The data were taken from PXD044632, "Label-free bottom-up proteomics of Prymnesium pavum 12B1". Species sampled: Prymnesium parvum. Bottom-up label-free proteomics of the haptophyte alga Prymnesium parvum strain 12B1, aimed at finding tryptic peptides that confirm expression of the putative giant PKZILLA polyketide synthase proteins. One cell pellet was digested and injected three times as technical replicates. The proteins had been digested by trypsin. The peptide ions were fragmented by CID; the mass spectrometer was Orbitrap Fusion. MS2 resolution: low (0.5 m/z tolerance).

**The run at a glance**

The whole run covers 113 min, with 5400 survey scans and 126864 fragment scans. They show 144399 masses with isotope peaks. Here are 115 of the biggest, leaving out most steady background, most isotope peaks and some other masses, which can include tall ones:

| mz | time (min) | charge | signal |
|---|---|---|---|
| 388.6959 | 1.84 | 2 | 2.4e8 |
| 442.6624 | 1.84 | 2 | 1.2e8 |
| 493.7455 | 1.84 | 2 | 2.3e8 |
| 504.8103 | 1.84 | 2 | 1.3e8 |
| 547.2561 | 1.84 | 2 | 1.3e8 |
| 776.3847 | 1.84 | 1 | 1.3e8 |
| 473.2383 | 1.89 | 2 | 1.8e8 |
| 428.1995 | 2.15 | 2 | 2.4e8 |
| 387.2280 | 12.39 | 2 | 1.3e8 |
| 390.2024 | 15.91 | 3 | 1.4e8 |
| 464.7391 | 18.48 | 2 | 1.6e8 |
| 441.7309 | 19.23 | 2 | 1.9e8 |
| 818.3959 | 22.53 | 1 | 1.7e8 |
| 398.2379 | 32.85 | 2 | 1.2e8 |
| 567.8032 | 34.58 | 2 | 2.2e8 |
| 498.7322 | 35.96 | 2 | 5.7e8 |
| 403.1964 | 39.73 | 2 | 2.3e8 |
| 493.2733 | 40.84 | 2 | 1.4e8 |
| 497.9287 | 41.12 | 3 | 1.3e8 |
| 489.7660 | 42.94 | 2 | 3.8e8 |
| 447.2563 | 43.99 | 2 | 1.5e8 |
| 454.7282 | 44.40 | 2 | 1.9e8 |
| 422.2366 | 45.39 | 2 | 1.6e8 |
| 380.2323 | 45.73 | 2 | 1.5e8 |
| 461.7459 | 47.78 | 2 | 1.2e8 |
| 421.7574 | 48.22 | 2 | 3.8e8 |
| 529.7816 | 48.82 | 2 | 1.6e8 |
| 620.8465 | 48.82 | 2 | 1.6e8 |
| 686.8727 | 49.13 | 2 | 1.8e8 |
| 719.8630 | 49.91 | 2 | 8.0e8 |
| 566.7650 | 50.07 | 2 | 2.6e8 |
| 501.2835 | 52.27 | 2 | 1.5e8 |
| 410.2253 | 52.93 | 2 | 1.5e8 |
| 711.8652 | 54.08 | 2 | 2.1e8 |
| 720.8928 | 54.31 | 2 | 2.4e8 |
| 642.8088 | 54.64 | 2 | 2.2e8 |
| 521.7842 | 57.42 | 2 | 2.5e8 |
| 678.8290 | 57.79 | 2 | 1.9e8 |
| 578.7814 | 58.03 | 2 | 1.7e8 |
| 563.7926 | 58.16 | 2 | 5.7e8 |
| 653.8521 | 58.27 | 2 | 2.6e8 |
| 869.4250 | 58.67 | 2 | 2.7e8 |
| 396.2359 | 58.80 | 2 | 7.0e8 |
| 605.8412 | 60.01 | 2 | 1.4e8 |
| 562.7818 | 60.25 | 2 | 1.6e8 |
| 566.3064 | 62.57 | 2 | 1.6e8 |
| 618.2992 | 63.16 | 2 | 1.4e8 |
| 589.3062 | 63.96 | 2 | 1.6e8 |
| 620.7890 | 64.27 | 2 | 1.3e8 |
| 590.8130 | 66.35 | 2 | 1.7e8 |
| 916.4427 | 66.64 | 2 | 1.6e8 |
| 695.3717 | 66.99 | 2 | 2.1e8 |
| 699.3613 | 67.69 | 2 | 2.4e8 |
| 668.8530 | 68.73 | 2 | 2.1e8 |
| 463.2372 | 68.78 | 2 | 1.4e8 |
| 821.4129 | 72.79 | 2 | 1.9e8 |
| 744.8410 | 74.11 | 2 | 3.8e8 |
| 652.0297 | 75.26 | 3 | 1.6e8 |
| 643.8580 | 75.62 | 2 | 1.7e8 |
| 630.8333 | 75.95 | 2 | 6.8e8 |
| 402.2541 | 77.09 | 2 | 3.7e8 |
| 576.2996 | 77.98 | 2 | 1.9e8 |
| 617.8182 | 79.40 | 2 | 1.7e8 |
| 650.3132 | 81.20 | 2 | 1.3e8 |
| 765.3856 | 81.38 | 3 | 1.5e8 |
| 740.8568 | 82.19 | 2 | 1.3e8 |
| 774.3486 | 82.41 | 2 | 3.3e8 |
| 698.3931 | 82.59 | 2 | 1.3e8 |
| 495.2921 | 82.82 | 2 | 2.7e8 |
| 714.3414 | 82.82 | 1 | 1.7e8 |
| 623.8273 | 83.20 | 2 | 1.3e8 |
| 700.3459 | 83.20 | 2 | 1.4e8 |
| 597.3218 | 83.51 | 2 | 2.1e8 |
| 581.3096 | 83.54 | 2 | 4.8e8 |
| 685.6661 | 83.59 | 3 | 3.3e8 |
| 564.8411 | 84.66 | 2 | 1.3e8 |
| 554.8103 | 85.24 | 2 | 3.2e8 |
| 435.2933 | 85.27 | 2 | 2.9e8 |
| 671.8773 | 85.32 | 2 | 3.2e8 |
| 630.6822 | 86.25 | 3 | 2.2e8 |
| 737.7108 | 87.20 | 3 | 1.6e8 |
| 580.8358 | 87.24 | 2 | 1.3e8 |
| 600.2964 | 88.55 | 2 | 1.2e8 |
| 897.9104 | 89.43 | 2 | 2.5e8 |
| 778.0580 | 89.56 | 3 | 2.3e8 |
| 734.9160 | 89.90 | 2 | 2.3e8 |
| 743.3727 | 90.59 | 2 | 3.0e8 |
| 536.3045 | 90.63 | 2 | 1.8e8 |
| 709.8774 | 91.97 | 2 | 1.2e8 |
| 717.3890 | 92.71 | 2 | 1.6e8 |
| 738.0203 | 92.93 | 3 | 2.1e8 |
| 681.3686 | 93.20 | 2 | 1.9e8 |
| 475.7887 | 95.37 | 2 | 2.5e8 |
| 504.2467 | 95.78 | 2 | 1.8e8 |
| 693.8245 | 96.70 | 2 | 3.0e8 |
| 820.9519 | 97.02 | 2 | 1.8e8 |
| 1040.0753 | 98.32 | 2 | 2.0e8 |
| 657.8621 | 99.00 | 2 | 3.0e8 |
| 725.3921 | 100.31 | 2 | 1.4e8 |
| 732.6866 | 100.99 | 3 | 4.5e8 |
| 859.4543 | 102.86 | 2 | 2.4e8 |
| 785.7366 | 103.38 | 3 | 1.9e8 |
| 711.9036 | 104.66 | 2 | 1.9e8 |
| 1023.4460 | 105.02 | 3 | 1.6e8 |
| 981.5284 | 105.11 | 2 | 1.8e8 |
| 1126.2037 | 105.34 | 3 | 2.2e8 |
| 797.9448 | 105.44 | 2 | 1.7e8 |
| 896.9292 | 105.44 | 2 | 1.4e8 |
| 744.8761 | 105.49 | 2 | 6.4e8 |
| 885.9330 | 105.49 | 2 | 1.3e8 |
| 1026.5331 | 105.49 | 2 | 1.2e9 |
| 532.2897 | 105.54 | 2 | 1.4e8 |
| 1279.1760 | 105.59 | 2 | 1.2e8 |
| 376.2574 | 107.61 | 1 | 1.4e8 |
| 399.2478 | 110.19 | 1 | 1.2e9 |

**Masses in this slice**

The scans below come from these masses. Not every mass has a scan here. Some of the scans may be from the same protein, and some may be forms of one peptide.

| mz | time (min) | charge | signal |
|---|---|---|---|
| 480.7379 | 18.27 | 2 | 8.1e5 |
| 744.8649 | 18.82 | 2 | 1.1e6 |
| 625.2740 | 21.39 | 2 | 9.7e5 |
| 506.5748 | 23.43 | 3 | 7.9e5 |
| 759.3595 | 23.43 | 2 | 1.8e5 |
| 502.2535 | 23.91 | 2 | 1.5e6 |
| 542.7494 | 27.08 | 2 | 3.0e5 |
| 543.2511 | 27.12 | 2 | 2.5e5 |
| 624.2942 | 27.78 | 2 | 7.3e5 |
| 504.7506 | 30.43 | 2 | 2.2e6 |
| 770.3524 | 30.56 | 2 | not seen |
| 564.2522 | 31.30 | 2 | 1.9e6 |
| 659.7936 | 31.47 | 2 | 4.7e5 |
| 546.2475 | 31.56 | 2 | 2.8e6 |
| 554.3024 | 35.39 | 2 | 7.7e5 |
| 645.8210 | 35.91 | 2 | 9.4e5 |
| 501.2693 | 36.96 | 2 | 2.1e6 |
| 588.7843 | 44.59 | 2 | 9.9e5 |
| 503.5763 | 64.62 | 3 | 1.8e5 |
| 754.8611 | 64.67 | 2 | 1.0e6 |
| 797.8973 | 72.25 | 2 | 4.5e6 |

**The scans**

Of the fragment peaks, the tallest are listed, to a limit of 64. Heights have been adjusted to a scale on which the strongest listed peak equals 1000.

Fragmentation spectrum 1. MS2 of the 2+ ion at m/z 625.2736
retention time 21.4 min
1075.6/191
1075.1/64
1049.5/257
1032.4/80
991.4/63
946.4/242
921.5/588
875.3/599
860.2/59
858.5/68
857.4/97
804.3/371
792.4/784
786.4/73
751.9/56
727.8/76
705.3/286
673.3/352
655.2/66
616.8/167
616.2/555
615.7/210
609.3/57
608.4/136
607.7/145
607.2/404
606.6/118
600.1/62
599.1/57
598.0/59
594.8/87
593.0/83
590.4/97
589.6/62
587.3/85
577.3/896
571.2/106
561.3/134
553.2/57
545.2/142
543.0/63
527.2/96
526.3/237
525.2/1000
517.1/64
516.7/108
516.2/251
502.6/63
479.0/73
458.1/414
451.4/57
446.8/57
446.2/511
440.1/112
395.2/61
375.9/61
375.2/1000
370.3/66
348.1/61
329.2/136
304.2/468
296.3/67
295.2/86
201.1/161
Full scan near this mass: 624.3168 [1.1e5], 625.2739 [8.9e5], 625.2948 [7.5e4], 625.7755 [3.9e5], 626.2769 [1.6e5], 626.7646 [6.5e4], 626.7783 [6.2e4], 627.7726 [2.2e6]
Fragment matches:
375.2  y3
525.2  y9++
577.3  y5
792.4  y7
875.3  b8
921.5  y8
616.2  parent-H2O++
446.2  y4
304.2  y2
458.1  b4
804.3  b7
673.3  b6
705.3  y6
1049.5  y9
946.4  b9
1075.6  b10
201.1  b2
545.2  b5
329.2  b3
440.1  b4-H2O
857.4  b8-H2O
1032.4  y9-NH3
786.4  b7-H2O
655.2  b6-H2O
Rank 1: AEQESQMAAER
Conf.: 99%
Alternatives: -
Source protein: Uncharacterized protein (AB1Y20_001093, A0AB34JCY3)

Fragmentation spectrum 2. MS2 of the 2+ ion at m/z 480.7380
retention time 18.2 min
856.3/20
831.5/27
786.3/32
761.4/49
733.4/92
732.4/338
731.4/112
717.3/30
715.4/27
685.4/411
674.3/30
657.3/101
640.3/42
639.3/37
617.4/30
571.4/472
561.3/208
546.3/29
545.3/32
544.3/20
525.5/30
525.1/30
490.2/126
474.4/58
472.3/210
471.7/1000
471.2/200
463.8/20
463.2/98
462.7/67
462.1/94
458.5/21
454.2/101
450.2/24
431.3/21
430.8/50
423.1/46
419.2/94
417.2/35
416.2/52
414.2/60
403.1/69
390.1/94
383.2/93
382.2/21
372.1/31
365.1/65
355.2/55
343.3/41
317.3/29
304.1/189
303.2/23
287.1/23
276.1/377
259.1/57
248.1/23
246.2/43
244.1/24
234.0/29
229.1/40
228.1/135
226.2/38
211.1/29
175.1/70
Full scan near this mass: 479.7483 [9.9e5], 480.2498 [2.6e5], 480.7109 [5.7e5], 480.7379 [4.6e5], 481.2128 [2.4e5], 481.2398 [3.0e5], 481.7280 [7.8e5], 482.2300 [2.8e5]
Fragment matches:
471.7  parent-H2O++
561.3  y5
471.2  b5
304.1  y2
490.2  y4
454.2  b5-NH3
657.3  b7
419.2  y3
383.2  b4-NH3
175.1  y1
259.1  a3
761.4  y7
640.3  b7-NH3
639.3  b7-H2O
786.3  b8
674.3  y6
382.2  b4-H2O
544.3  y5-NH3
Rank 1: QASIAADER
Conf.: 99%
Alternatives: -
Source protein: Uncharacterized protein (AB1Y20_001093, A0AB34JCY3)

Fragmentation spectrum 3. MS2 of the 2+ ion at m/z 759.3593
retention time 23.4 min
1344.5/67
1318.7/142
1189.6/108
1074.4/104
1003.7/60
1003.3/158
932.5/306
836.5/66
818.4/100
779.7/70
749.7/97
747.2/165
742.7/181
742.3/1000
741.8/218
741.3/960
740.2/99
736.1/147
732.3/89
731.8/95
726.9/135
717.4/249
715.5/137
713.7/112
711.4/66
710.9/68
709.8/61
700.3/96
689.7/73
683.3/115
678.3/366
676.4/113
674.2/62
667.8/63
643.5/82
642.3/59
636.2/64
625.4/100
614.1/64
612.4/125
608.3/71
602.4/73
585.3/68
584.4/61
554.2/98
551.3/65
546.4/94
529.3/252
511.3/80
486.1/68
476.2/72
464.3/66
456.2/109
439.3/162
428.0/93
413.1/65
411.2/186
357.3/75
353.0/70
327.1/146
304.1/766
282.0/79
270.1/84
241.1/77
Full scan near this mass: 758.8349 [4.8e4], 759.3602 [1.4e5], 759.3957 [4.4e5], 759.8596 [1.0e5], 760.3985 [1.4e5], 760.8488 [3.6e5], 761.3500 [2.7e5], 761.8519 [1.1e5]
Fragment matches:
932.5  y9
747.2  y7
1003.3  y10
1318.7  y13
683.3  b7-NH3
676.4  y6
1189.6  y12
1074.4  y11
818.4  y8
700.3  b7
476.2  y4
Rank 1: AKEDAANAAAEETAR
Conf.: 99%
Alternatives: -
Source protein: Uncharacterized protein (AB1Y20_001093, A0AB34JCY3)

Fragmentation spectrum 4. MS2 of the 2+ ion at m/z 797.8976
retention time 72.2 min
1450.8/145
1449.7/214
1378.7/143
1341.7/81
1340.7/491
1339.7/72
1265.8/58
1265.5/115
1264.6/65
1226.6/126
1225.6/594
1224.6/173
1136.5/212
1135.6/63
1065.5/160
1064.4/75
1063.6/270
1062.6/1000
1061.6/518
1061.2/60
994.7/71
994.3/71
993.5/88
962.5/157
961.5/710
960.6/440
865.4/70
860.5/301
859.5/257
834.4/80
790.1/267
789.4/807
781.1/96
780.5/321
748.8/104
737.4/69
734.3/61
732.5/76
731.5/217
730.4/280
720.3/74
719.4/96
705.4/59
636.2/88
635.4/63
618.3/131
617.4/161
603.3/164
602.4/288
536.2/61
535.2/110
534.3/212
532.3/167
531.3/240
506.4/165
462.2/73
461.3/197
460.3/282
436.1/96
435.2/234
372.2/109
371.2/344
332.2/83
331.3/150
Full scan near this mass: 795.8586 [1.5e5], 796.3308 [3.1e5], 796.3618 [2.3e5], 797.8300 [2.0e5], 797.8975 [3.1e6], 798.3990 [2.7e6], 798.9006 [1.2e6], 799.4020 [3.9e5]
Fragment matches:
1061.6  y10
960.6  y9
371.2  b4
602.4  y6
460.3  y4
730.4  y7
859.5  y8
531.3  y5
534.3  b5
1224.6  y11
506.4  a5
617.4  b6-H2O
331.3  y3
372.2  b4 13C
748.8  y14++
993.5  b9
1339.7  y12
994.3  b9 13C
865.4  b8
1264.6  b12
635.4  b6
1135.6  b11
Rank 1: VGVDYTTEQAAELAK
Conf.: 99%
Alternatives: -
Source protein: Endoribonuclease L-PSP/chorismate mutase-like domain-containing protein (AB1Y20_013711, A0AB34IFV5)

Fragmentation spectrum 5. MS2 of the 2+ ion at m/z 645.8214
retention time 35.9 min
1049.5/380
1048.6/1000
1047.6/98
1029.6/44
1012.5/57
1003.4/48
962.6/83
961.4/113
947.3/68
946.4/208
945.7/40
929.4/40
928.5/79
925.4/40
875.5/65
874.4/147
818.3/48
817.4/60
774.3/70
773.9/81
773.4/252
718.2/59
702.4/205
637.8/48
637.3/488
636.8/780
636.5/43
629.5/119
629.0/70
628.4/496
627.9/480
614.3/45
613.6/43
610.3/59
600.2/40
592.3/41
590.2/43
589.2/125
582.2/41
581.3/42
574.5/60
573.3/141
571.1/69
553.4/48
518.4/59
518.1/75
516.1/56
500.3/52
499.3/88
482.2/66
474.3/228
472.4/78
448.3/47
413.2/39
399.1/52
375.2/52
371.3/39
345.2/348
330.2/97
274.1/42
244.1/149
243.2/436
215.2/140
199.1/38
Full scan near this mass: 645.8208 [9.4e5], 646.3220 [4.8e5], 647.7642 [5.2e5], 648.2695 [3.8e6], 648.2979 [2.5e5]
Fragment matches:
1048.6  y10
636.8  parent-H2O++
243.2  b2
1049.5  y10 13C
345.2  y3
773.4  y7
474.3  y4
946.4  b9
702.4  y6
244.1  y2
874.4  y8
573.3  y5
215.2  a2
589.2  b6
961.4  y9
1047.6  b10
330.2  b3
962.6  y9 13C
928.5  b9-H2O
518.1  b5
947.3  b9 13C
875.5  y8 13C
574.5  y5 13C
817.4  b8
718.2  b7
590.2  b6 13C
929.4  b9-H2O 13C
Rank 1: LESSTAEVETPK
Conf.: 99%
Alternatives: -
Source protein: Uncharacterized protein (AB1Y20_001093, A0AB34JCY3)

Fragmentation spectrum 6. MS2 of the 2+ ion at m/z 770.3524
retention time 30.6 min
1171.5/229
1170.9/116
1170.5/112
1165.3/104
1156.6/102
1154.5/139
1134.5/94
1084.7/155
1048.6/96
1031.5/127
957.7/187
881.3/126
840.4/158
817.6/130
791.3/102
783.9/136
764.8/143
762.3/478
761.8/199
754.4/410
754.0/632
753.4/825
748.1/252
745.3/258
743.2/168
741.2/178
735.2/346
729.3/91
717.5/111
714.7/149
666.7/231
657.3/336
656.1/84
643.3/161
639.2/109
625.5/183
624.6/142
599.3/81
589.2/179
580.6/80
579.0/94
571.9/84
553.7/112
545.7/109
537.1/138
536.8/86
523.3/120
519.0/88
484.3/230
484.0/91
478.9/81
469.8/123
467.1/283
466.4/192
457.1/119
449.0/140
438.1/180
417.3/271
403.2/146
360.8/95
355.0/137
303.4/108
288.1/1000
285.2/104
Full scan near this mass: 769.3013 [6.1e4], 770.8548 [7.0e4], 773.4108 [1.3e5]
Fragment matches:
288.1  y2
753.4  y7
657.3  y13++
881.3  y8
1170.5  y11
Rank 1: INAASDSQSSGM[Oxidation]SLR
Conf.: 99%
Alternatives: -
Source protein: Uncharacterized protein (AB1Y20_001093, A0AB34JCY3)

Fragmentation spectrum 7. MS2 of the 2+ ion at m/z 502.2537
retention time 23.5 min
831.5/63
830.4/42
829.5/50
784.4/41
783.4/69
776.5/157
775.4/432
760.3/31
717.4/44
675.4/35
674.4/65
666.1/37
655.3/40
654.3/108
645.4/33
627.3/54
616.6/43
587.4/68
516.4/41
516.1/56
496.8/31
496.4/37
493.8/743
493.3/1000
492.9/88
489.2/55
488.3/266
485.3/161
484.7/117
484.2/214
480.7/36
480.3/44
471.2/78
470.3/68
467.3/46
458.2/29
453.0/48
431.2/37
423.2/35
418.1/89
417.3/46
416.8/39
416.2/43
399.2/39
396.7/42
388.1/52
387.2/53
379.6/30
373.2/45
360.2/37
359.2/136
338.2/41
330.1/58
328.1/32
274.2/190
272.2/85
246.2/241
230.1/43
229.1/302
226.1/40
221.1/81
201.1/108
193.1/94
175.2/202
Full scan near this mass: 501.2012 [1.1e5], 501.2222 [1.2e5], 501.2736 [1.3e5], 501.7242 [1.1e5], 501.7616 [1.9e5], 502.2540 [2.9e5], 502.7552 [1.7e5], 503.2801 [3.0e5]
Fragment matches:
493.3  parent-H2O++
775.4  y7
229.1  b2
488.3  y4
175.2  y1
776.5  y7 13C
359.2  y3
201.1  a2
272.2  y2
587.4  y5
470.3  y4-H2O
674.4  y6
489.2  y4 13C
627.3  b6-H2O
829.5  b8
417.3  b4
516.4  b5
399.2  b4-H2O
360.2  y3 13C
675.4  y6 13C
645.4  b6
Rank 1: VETSVESPR
Conf.: 99%
Alternatives: -
Source protein: Uncharacterized protein (AB1Y20_001093, A0AB34JCY3)

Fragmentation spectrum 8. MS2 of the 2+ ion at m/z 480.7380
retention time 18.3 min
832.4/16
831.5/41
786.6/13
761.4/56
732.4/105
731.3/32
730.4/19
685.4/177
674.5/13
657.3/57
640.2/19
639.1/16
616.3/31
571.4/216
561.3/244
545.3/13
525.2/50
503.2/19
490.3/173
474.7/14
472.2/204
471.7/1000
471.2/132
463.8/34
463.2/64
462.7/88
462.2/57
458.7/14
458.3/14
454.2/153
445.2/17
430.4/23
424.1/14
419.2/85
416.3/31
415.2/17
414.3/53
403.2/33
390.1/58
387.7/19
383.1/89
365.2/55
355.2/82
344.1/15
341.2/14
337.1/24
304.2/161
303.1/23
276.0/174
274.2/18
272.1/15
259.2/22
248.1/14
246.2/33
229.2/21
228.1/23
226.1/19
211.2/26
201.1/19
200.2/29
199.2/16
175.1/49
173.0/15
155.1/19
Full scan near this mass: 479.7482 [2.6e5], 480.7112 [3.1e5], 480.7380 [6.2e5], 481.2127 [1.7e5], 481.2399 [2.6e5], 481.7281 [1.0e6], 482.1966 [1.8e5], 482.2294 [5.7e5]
Same precursor as scan 2 and at about the same time. Shared peaks include that scan's b5, y1, y2, y3, y4, y5 and y7.
Fragment matches:
471.7  parent-H2O++
561.3  y5
490.3  y4
304.2  y2
454.2  b5-NH3
471.2  b5
383.1  b4-NH3
419.2  y3
761.4  y7
525.2  b6-NH3
175.1  y1
200.2  b2
259.2  a3
Rank 1: QASIAADER
Conf.: 99%
Alternatives: -
Source protein: Uncharacterized protein (AB1Y20_001093, A0AB34JCY3)

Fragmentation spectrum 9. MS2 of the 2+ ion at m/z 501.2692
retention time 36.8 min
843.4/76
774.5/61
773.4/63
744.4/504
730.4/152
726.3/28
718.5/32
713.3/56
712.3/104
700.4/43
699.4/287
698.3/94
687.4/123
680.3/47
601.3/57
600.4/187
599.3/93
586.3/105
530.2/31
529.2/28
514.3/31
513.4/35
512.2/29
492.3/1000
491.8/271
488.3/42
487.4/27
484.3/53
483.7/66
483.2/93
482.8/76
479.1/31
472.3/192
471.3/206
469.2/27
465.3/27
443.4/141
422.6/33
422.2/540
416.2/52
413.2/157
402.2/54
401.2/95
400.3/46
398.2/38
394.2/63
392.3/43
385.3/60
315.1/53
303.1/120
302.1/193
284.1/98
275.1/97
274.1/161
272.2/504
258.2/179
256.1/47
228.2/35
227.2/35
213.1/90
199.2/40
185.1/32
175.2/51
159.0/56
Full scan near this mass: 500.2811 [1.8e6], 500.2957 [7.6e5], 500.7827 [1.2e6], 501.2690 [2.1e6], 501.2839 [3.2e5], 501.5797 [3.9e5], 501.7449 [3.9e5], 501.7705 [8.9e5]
Fragment matches:
492.3  parent-H2O++
422.2  y8++
272.2  y2
744.4  y7
472.3  y4
258.2  b3
413.2  y8-H2O++
730.4  b8
687.4  y6
586.3  y5
712.3  b8-H2O
599.3  b7-H2O
843.4  y8
385.3  y3
159.0  b2
315.1  b4
416.2  b5
175.2  y1
398.2  b5-H2O
530.2  b6
512.2  b6-H2O
726.3  y7-H2O
Rank 1: SAVGTNSLPR
Conf.: 99%
Alternatives: -
Source protein: Endoribonuclease L-PSP/chorismate mutase-like domain-containing protein (AB1Y20_013711, A0AB34IFV5)

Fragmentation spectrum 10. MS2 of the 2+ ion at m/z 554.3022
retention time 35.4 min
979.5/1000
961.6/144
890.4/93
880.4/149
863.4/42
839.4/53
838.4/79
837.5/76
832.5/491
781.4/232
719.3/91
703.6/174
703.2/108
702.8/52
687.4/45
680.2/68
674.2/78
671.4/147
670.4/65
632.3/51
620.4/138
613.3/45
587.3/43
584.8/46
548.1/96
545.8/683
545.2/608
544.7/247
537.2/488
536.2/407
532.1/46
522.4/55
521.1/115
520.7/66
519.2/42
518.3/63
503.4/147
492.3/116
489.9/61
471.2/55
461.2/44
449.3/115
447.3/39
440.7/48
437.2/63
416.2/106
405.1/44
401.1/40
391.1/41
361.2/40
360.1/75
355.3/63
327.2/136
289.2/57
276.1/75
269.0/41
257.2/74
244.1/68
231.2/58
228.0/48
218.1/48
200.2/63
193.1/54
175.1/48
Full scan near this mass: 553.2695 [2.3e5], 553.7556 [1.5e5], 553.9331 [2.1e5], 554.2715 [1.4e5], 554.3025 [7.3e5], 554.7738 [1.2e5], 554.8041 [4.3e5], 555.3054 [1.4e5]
Fragment matches:
979.5  y9
545.2  parent-H2O++
832.5  y8
703.6  y7
503.4  y5
961.6  b9
890.4  b8
276.1  b2
200.2  y2-H2O
289.2  y3
218.1  y2
587.3  b5-H2O
Rank 1: KFEAETLAAK
Conf.: 99%
Alternatives: -
Source protein: Uncharacterized protein (AB1Y20_001093, A0AB34JCY3)

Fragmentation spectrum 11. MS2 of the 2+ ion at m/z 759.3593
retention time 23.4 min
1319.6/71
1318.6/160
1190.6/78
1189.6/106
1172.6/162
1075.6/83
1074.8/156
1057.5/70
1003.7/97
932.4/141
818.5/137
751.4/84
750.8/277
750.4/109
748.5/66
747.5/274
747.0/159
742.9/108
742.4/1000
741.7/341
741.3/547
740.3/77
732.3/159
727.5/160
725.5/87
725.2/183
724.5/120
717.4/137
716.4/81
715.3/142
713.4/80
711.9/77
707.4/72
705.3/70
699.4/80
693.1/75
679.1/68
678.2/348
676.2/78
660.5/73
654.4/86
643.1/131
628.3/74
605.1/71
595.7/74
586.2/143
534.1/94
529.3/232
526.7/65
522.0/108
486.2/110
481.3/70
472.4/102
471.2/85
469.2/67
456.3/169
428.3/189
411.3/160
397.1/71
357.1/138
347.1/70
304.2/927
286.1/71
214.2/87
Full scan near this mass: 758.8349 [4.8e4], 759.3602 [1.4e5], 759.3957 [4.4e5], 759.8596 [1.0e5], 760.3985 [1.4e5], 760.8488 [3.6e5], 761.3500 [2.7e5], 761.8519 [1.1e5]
Same precursor as scan 3 and at about the same time. The peaks in common include scan 3's y6, y7, y8, y9, y10, y11, y12 and y13.
Fragment matches:
747.5  y7
1318.6  y13
1074.8  y11
586.2  b6
932.4  y9
818.5  y8
750.4  parent-H2O++
522.0  b11++
1189.6  y12
1003.7  y10
1190.6  y12 13C
676.2  y6
605.1  y5
1319.6  y13 13C
347.1  y3
1057.5  y11-NH3
748.5  y7 13C
Rank 1: AKEDAANAAAEETAR
Conf.: 99%
Alternatives: -
Source protein: Uncharacterized protein (AB1Y20_001093, A0AB34JCY3)

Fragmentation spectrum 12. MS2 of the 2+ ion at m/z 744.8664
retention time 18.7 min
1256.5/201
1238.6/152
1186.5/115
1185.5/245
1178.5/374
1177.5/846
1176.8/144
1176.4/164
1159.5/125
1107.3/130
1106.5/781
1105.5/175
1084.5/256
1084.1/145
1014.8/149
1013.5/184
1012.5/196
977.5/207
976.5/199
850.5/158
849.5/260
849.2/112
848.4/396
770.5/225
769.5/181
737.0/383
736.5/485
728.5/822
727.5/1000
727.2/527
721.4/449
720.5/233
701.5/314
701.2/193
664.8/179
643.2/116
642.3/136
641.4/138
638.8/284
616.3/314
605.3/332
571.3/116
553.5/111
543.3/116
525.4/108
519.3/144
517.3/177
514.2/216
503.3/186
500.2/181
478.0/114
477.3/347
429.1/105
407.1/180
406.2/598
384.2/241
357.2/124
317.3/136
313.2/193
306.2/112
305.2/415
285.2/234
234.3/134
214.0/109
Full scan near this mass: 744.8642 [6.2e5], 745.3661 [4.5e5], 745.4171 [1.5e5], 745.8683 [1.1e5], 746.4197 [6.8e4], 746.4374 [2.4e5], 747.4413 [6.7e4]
Fragment matches:
406.2  y4
305.2  y3
848.4  y8
477.3  y5
605.3  y6
384.2  b5
285.2  a4
720.5  y7
976.5  y9
1012.5  b10
313.2  b4
769.5  b8
407.1  y4 13C
1105.5  y10
1238.6  b13-NH3
641.4  b7
234.3  y2
1159.5  y11-NH3
553.5  y10++
214.0  b3
Rank 1: AAAVAEQQDQATASK
Conf.: 99%
Alternatives: -
Source protein: Uncharacterized protein (AB1Y20_001093, A0AB34JCY3)

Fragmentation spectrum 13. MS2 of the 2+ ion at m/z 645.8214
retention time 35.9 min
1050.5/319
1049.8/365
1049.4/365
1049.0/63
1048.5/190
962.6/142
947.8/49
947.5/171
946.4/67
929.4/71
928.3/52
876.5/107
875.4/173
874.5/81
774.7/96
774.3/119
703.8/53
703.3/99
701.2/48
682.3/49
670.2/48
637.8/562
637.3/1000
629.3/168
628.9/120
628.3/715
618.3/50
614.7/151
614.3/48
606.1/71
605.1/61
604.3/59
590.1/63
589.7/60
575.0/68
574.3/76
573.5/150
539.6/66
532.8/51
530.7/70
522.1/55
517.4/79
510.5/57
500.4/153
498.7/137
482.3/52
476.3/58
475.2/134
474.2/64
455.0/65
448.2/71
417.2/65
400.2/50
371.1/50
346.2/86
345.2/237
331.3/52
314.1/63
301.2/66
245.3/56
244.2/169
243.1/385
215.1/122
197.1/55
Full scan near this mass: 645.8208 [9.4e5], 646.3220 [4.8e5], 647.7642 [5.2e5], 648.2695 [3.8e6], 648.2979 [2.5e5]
Same precursor as scan 5 and at about the same time. The peaks in common include that scan's b2, b9, y2, y3, y4, y5, y8 and y10.
Fragment matches:
243.1  b2
345.2  y3
1048.5  y10
244.2  y2
573.5  y5
215.1  a2
874.5  y8
574.3  y5 13C
946.4  b9
417.2  b4
474.2  y4
Rank 1: LESSTAEVETPK
Conf.: 99%
Alternatives: -
Source protein: Uncharacterized protein (AB1Y20_001093, A0AB34JCY3)

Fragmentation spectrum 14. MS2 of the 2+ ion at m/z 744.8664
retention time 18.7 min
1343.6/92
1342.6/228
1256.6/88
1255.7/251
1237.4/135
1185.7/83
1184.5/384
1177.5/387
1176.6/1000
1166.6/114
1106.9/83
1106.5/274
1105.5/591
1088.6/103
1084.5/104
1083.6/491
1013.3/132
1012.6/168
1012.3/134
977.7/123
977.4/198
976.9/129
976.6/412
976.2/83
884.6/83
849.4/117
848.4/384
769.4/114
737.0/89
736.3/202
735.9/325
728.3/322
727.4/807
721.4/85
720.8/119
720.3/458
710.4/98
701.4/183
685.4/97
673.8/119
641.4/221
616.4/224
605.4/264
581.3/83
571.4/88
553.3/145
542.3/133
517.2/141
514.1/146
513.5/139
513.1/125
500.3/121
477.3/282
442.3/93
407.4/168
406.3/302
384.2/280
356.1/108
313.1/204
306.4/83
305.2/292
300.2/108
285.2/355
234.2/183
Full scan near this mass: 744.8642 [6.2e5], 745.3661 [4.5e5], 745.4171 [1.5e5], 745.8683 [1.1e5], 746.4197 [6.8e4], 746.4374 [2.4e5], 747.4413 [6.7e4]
The same precursor as scan 12 and at about the same time. The peaks in common include scan 12's y4, y5, y6, y7, y8, y9, y10 and y10++.
Fragment matches:
1176.6  y11
1105.5  y10
1083.6  b11
720.3  y7
976.6  y9
1177.5  y11 13C
848.4  y8
1184.5  b12
735.9  parent-H2O++
406.3  y4
305.2  y3
477.3  y5
384.2  b5
1106.5  y10 13C
605.4  y6
1255.7  b13
1342.6  b14
641.4  b7
313.1  b4
234.2  y2
1012.6  b10
553.3  y10++
849.4  y8 13C
1166.6  b12-H2O
769.4  b8
1084.5  b11 13C
1343.6  b14 13C
1256.6  b13 13C
1185.7  b12 13C
Rank 1: AAAVAEQQDQATASK
Conf.: 99%
Alternatives: -
Source protein: Uncharacterized protein (AB1Y20_001093, A0AB34JCY3)

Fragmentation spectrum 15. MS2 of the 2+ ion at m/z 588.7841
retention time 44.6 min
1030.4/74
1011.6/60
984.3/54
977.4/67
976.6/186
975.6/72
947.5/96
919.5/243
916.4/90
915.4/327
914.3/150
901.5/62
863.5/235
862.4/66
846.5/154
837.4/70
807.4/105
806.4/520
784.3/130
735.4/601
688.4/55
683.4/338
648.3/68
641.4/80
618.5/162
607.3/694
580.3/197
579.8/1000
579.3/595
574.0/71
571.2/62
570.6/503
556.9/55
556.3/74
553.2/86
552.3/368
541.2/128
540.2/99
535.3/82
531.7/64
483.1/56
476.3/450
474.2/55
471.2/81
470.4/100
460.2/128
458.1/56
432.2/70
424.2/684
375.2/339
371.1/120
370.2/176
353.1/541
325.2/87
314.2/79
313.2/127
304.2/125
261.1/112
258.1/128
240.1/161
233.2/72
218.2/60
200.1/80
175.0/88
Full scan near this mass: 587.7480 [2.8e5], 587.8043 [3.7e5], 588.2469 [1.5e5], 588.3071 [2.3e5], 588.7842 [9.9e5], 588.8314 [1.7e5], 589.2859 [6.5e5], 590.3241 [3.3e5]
Fragment matches:
579.8  parent-H2O++
607.3  y5
424.2  b4-H2O
735.4  y6
353.1  b3-H2O
806.4  y7
476.3  y4
552.3  b5-H2O
375.2  y3
683.4  b6-H2O
919.5  y8
240.1  b2-H2O
784.3  b7-H2O
258.1  b2
460.2  y8++
304.2  y2
807.4  y7 13C
175.0  y1
553.2  b5-H2O 13C
1030.4  y9-NH3
901.5  y8-H2O
Rank 1: EQLAQMTAER
Conf.: 99%
Alternatives: -
Source protein: Uncharacterized protein (AB1Y20_001093, A0AB34JCY3)

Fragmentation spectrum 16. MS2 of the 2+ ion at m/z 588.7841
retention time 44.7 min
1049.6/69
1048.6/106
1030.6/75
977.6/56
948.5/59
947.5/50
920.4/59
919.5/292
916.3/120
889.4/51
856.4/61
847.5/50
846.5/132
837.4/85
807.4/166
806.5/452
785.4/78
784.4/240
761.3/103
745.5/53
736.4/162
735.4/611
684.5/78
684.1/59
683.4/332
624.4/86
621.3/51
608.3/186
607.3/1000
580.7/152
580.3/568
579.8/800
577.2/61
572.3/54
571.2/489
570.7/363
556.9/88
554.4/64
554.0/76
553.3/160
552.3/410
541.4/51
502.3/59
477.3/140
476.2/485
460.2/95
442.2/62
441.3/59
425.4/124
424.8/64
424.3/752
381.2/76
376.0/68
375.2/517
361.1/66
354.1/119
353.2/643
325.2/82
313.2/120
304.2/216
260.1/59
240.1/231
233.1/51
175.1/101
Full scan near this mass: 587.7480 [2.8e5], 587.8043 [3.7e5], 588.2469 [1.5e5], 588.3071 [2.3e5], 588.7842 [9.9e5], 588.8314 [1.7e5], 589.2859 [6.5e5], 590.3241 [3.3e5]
The same precursor as scan 15 and at about the same time. Recurring here: that scan's y2, y3, y4, y5, y6, y7, y8 and y8++.
Fragment matches:
607.3  y5
579.8  parent-H2O++
424.3  b4-H2O
353.2  b3-H2O
735.4  y6
375.2  y3
476.2  y4
806.5  y7
552.3  b5-H2O
683.4  b6-H2O
919.5  y8
784.4  b7-H2O
240.1  b2-H2O
304.2  y2
608.3  y5 13C
807.4  y7 13C
736.4  y6 13C
477.3  y4 13C
354.1  b3-H2O 13C
175.1  y1
460.2  y8++
442.2  b4
856.4  b8-NH3
920.4  y8 13C
Rank 1: EQLAQMTAER
Conf.: 99%
Alternatives: -
Source protein: Uncharacterized protein (AB1Y20_001093, A0AB34JCY3)

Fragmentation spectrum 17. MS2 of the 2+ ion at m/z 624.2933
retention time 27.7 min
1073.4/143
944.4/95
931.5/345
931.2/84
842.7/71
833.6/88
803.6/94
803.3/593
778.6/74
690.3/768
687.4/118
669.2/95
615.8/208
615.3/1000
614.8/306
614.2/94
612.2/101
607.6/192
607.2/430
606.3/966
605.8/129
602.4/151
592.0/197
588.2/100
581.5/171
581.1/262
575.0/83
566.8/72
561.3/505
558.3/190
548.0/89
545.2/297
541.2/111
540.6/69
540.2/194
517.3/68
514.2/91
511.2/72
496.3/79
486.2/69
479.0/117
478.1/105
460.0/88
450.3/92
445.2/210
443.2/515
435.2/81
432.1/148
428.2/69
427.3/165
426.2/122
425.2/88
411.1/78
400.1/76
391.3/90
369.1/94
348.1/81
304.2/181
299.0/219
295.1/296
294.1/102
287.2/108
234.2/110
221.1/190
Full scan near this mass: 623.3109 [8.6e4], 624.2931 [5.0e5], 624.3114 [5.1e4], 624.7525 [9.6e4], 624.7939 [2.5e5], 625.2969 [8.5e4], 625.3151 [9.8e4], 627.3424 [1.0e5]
Fragment matches:
615.3  parent-H2O++
690.3  y5
803.3  y6
561.3  y4
931.5  y7
445.2  b5
540.2  b6-H2O
558.3  b6
304.2  y2
427.3  b5-H2O
432.1  y3
1073.4  b10
687.4  b7
287.2  y2-NH3
944.4  b9
Rank 1: SASAQLEEQER
Conf.: 99%
Alternatives: -
Source protein: Uncharacterized protein (AB1Y20_001093, A0AB34JCY3)

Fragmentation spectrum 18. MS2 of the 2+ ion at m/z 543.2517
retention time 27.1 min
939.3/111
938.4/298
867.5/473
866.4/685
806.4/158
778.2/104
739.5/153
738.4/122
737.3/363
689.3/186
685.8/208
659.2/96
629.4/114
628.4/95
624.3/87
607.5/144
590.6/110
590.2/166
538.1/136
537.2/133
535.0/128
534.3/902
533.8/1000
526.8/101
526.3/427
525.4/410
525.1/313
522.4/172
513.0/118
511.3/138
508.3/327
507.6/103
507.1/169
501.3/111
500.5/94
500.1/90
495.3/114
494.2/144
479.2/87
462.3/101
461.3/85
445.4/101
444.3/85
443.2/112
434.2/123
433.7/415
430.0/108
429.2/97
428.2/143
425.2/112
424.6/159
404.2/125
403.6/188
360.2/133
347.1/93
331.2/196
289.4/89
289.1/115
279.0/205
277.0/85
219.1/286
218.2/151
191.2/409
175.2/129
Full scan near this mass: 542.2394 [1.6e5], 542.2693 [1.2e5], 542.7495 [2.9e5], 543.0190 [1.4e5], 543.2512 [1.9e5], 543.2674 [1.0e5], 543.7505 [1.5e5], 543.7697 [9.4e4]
Fragment matches:
533.8  parent-H2O++
866.4  y8
433.7  y8++
191.2  a2
737.3  y7
938.4  b9
219.1  b2
590.2  y6
218.2  y2
360.2  y4
738.4  y7 13C
289.1  y3
939.3  b9 13C
778.2  b7-H2O
624.3  b5
461.3  y5
Rank 1: AFEM[Oxidation]ETAAAK isolated at M+1
Conf.: 99%
Alternatives: -
Source protein: Uncharacterized protein (AB1Y20_001093, A0AB34JCY3)

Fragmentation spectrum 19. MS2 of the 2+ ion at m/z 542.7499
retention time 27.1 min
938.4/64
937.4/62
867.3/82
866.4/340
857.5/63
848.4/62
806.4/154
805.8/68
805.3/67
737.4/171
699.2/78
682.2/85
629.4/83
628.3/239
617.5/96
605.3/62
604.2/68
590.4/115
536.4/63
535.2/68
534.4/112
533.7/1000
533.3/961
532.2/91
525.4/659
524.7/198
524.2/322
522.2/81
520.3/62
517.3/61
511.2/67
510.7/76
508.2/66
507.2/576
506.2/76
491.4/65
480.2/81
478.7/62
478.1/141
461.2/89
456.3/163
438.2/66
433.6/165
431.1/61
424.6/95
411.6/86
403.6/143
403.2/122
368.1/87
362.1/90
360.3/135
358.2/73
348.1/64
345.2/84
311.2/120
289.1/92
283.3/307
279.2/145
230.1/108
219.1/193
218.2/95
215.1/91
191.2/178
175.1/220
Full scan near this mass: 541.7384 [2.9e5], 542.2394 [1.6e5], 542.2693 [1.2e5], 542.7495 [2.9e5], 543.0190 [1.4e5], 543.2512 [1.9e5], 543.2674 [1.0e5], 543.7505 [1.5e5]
Fragment matches:
533.7  parent-H2O++
507.2  y9++
866.4  y8
219.1  b2
191.2  a2
737.4  y7
433.6  y8++
360.3  y4
590.4  y6
218.2  y2
289.1  y3
461.2  y5
348.1  b3
938.4  b9
848.4  y8-H2O
Rank 1: AFEM[Oxidation]ETAAAK
Conf.: 99%
Alternatives: -
Source protein: Uncharacterized protein (AB1Y20_001093, A0AB34JCY3)

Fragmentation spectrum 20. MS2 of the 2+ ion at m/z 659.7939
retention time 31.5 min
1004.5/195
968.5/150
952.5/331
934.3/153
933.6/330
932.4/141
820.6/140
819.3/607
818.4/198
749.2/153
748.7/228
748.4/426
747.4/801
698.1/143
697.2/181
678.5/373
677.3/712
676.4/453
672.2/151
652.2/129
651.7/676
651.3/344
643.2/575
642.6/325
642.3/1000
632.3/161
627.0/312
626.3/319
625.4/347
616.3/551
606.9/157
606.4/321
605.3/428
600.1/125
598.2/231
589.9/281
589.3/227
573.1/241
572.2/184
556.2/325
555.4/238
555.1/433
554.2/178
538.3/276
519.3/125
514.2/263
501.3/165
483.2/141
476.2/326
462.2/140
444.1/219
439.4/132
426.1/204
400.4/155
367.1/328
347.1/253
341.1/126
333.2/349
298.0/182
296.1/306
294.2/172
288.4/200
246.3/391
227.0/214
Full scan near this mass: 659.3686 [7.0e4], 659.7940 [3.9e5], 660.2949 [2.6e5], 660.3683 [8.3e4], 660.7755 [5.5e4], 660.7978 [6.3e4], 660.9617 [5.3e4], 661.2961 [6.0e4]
Relative to scan 3, this peptide measures about 199.13 Da lighter. Recurring here: that scan's y4, y6, y7, y8 and y9. Shifted by that mass: scan 3's b7 to 501.3 (b5 here).
Fragment matches:
747.4  y7
676.4  y6
605.3  y5
748.4  y7 13C
246.3  y2
476.2  y4
347.1  y3
227.0  b2-H2O
818.4  y8
572.2  b6
298.0  b3-H2O
697.2  b8-NH3
554.2  b6-H2O
501.3  b5
483.2  b5-H2O
932.4  y9
Rank 1: EDAANAAAEETAR
Conf.: 99%
Alternatives: -
Source protein: Uncharacterized protein (AB1Y20_001093, A0AB34JCY3)

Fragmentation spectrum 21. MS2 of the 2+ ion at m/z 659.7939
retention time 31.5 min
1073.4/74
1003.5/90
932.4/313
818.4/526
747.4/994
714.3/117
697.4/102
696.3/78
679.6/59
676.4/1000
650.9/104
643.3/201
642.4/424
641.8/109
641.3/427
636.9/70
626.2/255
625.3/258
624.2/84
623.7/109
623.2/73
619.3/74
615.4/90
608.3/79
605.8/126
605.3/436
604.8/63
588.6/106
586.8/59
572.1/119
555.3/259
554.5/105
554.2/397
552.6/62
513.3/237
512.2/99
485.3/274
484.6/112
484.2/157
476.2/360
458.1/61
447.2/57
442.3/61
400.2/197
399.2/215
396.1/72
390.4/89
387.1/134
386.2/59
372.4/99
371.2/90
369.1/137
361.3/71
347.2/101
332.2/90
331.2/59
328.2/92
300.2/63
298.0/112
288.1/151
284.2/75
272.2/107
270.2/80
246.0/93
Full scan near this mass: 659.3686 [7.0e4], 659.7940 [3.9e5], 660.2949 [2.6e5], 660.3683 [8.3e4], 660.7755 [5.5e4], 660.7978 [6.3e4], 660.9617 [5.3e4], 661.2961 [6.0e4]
Same precursor as scan 20 and at about the same time. The peaks in common include that scan's y2, y3, y4, y5, y6, y7, y8 and y9.
Fragment matches:
676.4  y6
747.4  y7
818.4  y8
605.3  y5
554.2  b6-H2O
476.2  y4
932.4  y9
625.3  b7-H2O
484.2  b5-NH3
288.1  a3
369.1  b4-H2O
387.1  b4
572.1  b6
714.3  b8
298.0  b3-H2O
650.9  parent-H2O++
697.4  b8-NH3
347.2  y3
246.0  y2
1003.5  y10
696.3  b8-H2O
1073.4  b11
Rank 1: EDAANAAAEETAR
Conf.: 99%
Alternatives: -
Source protein: Uncharacterized protein (AB1Y20_001093, A0AB34JCY3)

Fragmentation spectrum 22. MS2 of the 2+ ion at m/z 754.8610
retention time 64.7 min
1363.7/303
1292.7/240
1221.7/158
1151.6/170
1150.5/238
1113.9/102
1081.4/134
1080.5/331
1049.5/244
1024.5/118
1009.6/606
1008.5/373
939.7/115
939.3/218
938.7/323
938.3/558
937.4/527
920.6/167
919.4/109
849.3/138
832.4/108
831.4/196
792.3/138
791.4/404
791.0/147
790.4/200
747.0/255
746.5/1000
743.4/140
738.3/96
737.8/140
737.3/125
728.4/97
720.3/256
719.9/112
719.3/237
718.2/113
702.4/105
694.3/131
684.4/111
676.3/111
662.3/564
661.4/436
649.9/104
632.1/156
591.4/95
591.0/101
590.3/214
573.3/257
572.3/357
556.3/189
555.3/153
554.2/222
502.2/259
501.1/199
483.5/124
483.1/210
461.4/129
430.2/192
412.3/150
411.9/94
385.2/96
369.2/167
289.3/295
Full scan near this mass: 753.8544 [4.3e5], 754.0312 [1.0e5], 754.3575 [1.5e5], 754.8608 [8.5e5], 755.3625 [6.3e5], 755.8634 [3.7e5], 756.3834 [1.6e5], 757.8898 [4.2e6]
Fragment matches:
937.4  y9
661.4  y7
1008.5  y10
572.3  b7
289.3  y3
1150.5  y12
719.3  b8
554.2  b7-H2O
590.3  y6
790.4  y8
501.1  b6
430.2  b5
1151.6  y12 13C
461.4  y5
919.4  b10
Rank 1: AASEAAAFEAETAAAK
Conf.: 99%
Alternatives: -
Source protein: Uncharacterized protein (AB1Y20_001093, A0AB34JCY3)

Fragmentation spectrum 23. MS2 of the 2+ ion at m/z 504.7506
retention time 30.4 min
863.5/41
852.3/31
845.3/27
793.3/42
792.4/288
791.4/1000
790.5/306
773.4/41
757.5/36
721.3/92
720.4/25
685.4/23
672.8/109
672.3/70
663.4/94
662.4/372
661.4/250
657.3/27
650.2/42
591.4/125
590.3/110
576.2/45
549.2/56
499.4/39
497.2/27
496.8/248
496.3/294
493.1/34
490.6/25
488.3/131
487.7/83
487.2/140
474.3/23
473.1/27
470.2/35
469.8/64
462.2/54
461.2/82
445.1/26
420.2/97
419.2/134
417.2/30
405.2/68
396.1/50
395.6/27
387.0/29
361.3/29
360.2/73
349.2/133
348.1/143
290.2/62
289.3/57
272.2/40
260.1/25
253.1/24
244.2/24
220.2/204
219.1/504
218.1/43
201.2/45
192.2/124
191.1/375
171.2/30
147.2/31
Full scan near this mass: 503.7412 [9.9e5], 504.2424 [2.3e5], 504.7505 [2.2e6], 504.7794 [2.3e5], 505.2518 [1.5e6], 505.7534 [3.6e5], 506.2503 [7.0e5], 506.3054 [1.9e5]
Compared with scan 22, the neutral mass is about 500.22 Da lighter. Shared peaks include scan 22's y3, y5, y6, y7 and y8. Shifted by that mass: scan 22's b8 to 219.1 (b2 here), b10 to 419.2 (b4 here).
Fragment matches:
791.4  b8
219.1  b2
191.1  a2
790.5  y8
792.4  b8 13C
661.4  y7
348.1  b3
419.2  b4
590.3  y6
461.2  y5
360.2  y4
289.3  y3
218.1  y2
272.2  y3-NH3
147.2  y1
395.6  y8++
720.4  b7
Rank 1: AFEAETAAAK
Conf.: 99%
Alternatives: -
Source protein: Uncharacterized protein (AB1Y20_001093, A0AB34JCY3)

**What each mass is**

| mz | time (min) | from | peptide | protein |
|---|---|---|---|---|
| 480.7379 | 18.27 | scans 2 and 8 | QASIAADER | Uncharacterized protein (A0AB34JCY3) |
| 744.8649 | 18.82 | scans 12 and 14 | AAAVAEQQDQATASK | Uncharacterized protein (A0AB34JCY3) |
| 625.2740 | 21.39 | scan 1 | AEQESQMAAER | Uncharacterized protein (A0AB34JCY3) |
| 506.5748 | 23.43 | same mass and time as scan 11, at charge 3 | AKEDAANAAAEETAR | Uncharacterized protein (A0AB34JCY3) |
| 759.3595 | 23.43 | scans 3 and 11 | AKEDAANAAAEETAR | Uncharacterized protein (A0AB34JCY3) |
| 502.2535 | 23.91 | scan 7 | VETSVESPR | Uncharacterized protein (A0AB34JCY3) |
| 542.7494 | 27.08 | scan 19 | AFEM[Oxidation]ETAAAK | Uncharacterized protein (A0AB34JCY3) |
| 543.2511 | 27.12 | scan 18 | AFEM[Oxidation]ETAAAK isolated at M+1 | Uncharacterized protein (A0AB34JCY3) |
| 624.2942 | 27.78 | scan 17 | SASAQLEEQER | Uncharacterized protein (A0AB34JCY3) |
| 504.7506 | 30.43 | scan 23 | AFEAETAAAK | Uncharacterized protein (A0AB34JCY3) |
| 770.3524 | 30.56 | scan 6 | INAASDSQSSGM[Oxidation]SLR | Uncharacterized protein (A0AB34JCY3) |
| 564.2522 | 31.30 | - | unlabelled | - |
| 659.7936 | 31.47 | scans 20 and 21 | EDAANAAAEETAR | Uncharacterized protein (A0AB34JCY3) |
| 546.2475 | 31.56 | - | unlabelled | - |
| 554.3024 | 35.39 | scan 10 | KFEAETLAAK | Uncharacterized protein (A0AB34JCY3) |
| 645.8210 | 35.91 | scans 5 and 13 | LESSTAEVETPK | Uncharacterized protein (A0AB34JCY3) |
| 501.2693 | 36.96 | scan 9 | SAVGTNSLPR | Endoribonuclease L-PSP/chorismate mutase-like domain-containing protein (A0AB34IFV5) |
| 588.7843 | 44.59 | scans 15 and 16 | EQLAQMTAER | Uncharacterized protein (A0AB34JCY3) |
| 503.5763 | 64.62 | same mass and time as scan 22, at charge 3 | AASEAAAFEAETAAAK | Uncharacterized protein (A0AB34JCY3) |
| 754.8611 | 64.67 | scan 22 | AASEAAAFEAETAAAK | Uncharacterized protein (A0AB34JCY3) |
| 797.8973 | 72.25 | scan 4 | VGVDYTTEQAAELAK | Endoribonuclease L-PSP/chorismate mutase-like domain-containing protein (A0AB34IFV5) |

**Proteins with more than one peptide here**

- Scans 1, 2, 3, 5, 6, 7, 8, 10, 11, 12, 13, 14, 15, 16, 17, 18, 19, 20, 21, 22 and 23: 14 peptides of Uncharacterized protein (AB1Y20_001093, A0AB34JCY3). These scans cover residues 166-174, 199-208, 293-302, 372-386, 420-435, 602-612, 734-748, 750-759, 852-863, 873-881, 1073-1087, 1189-1198 and 1324-1334 of its 1360 residues.
- Scans 4 and 9: 2 peptides of Endoribonuclease L-PSP/chorismate mutase-like domain-containing protein (AB1Y20_013711, A0AB34IFV5). These scans cover residues 77-91 and 155-164 of its 178 residues.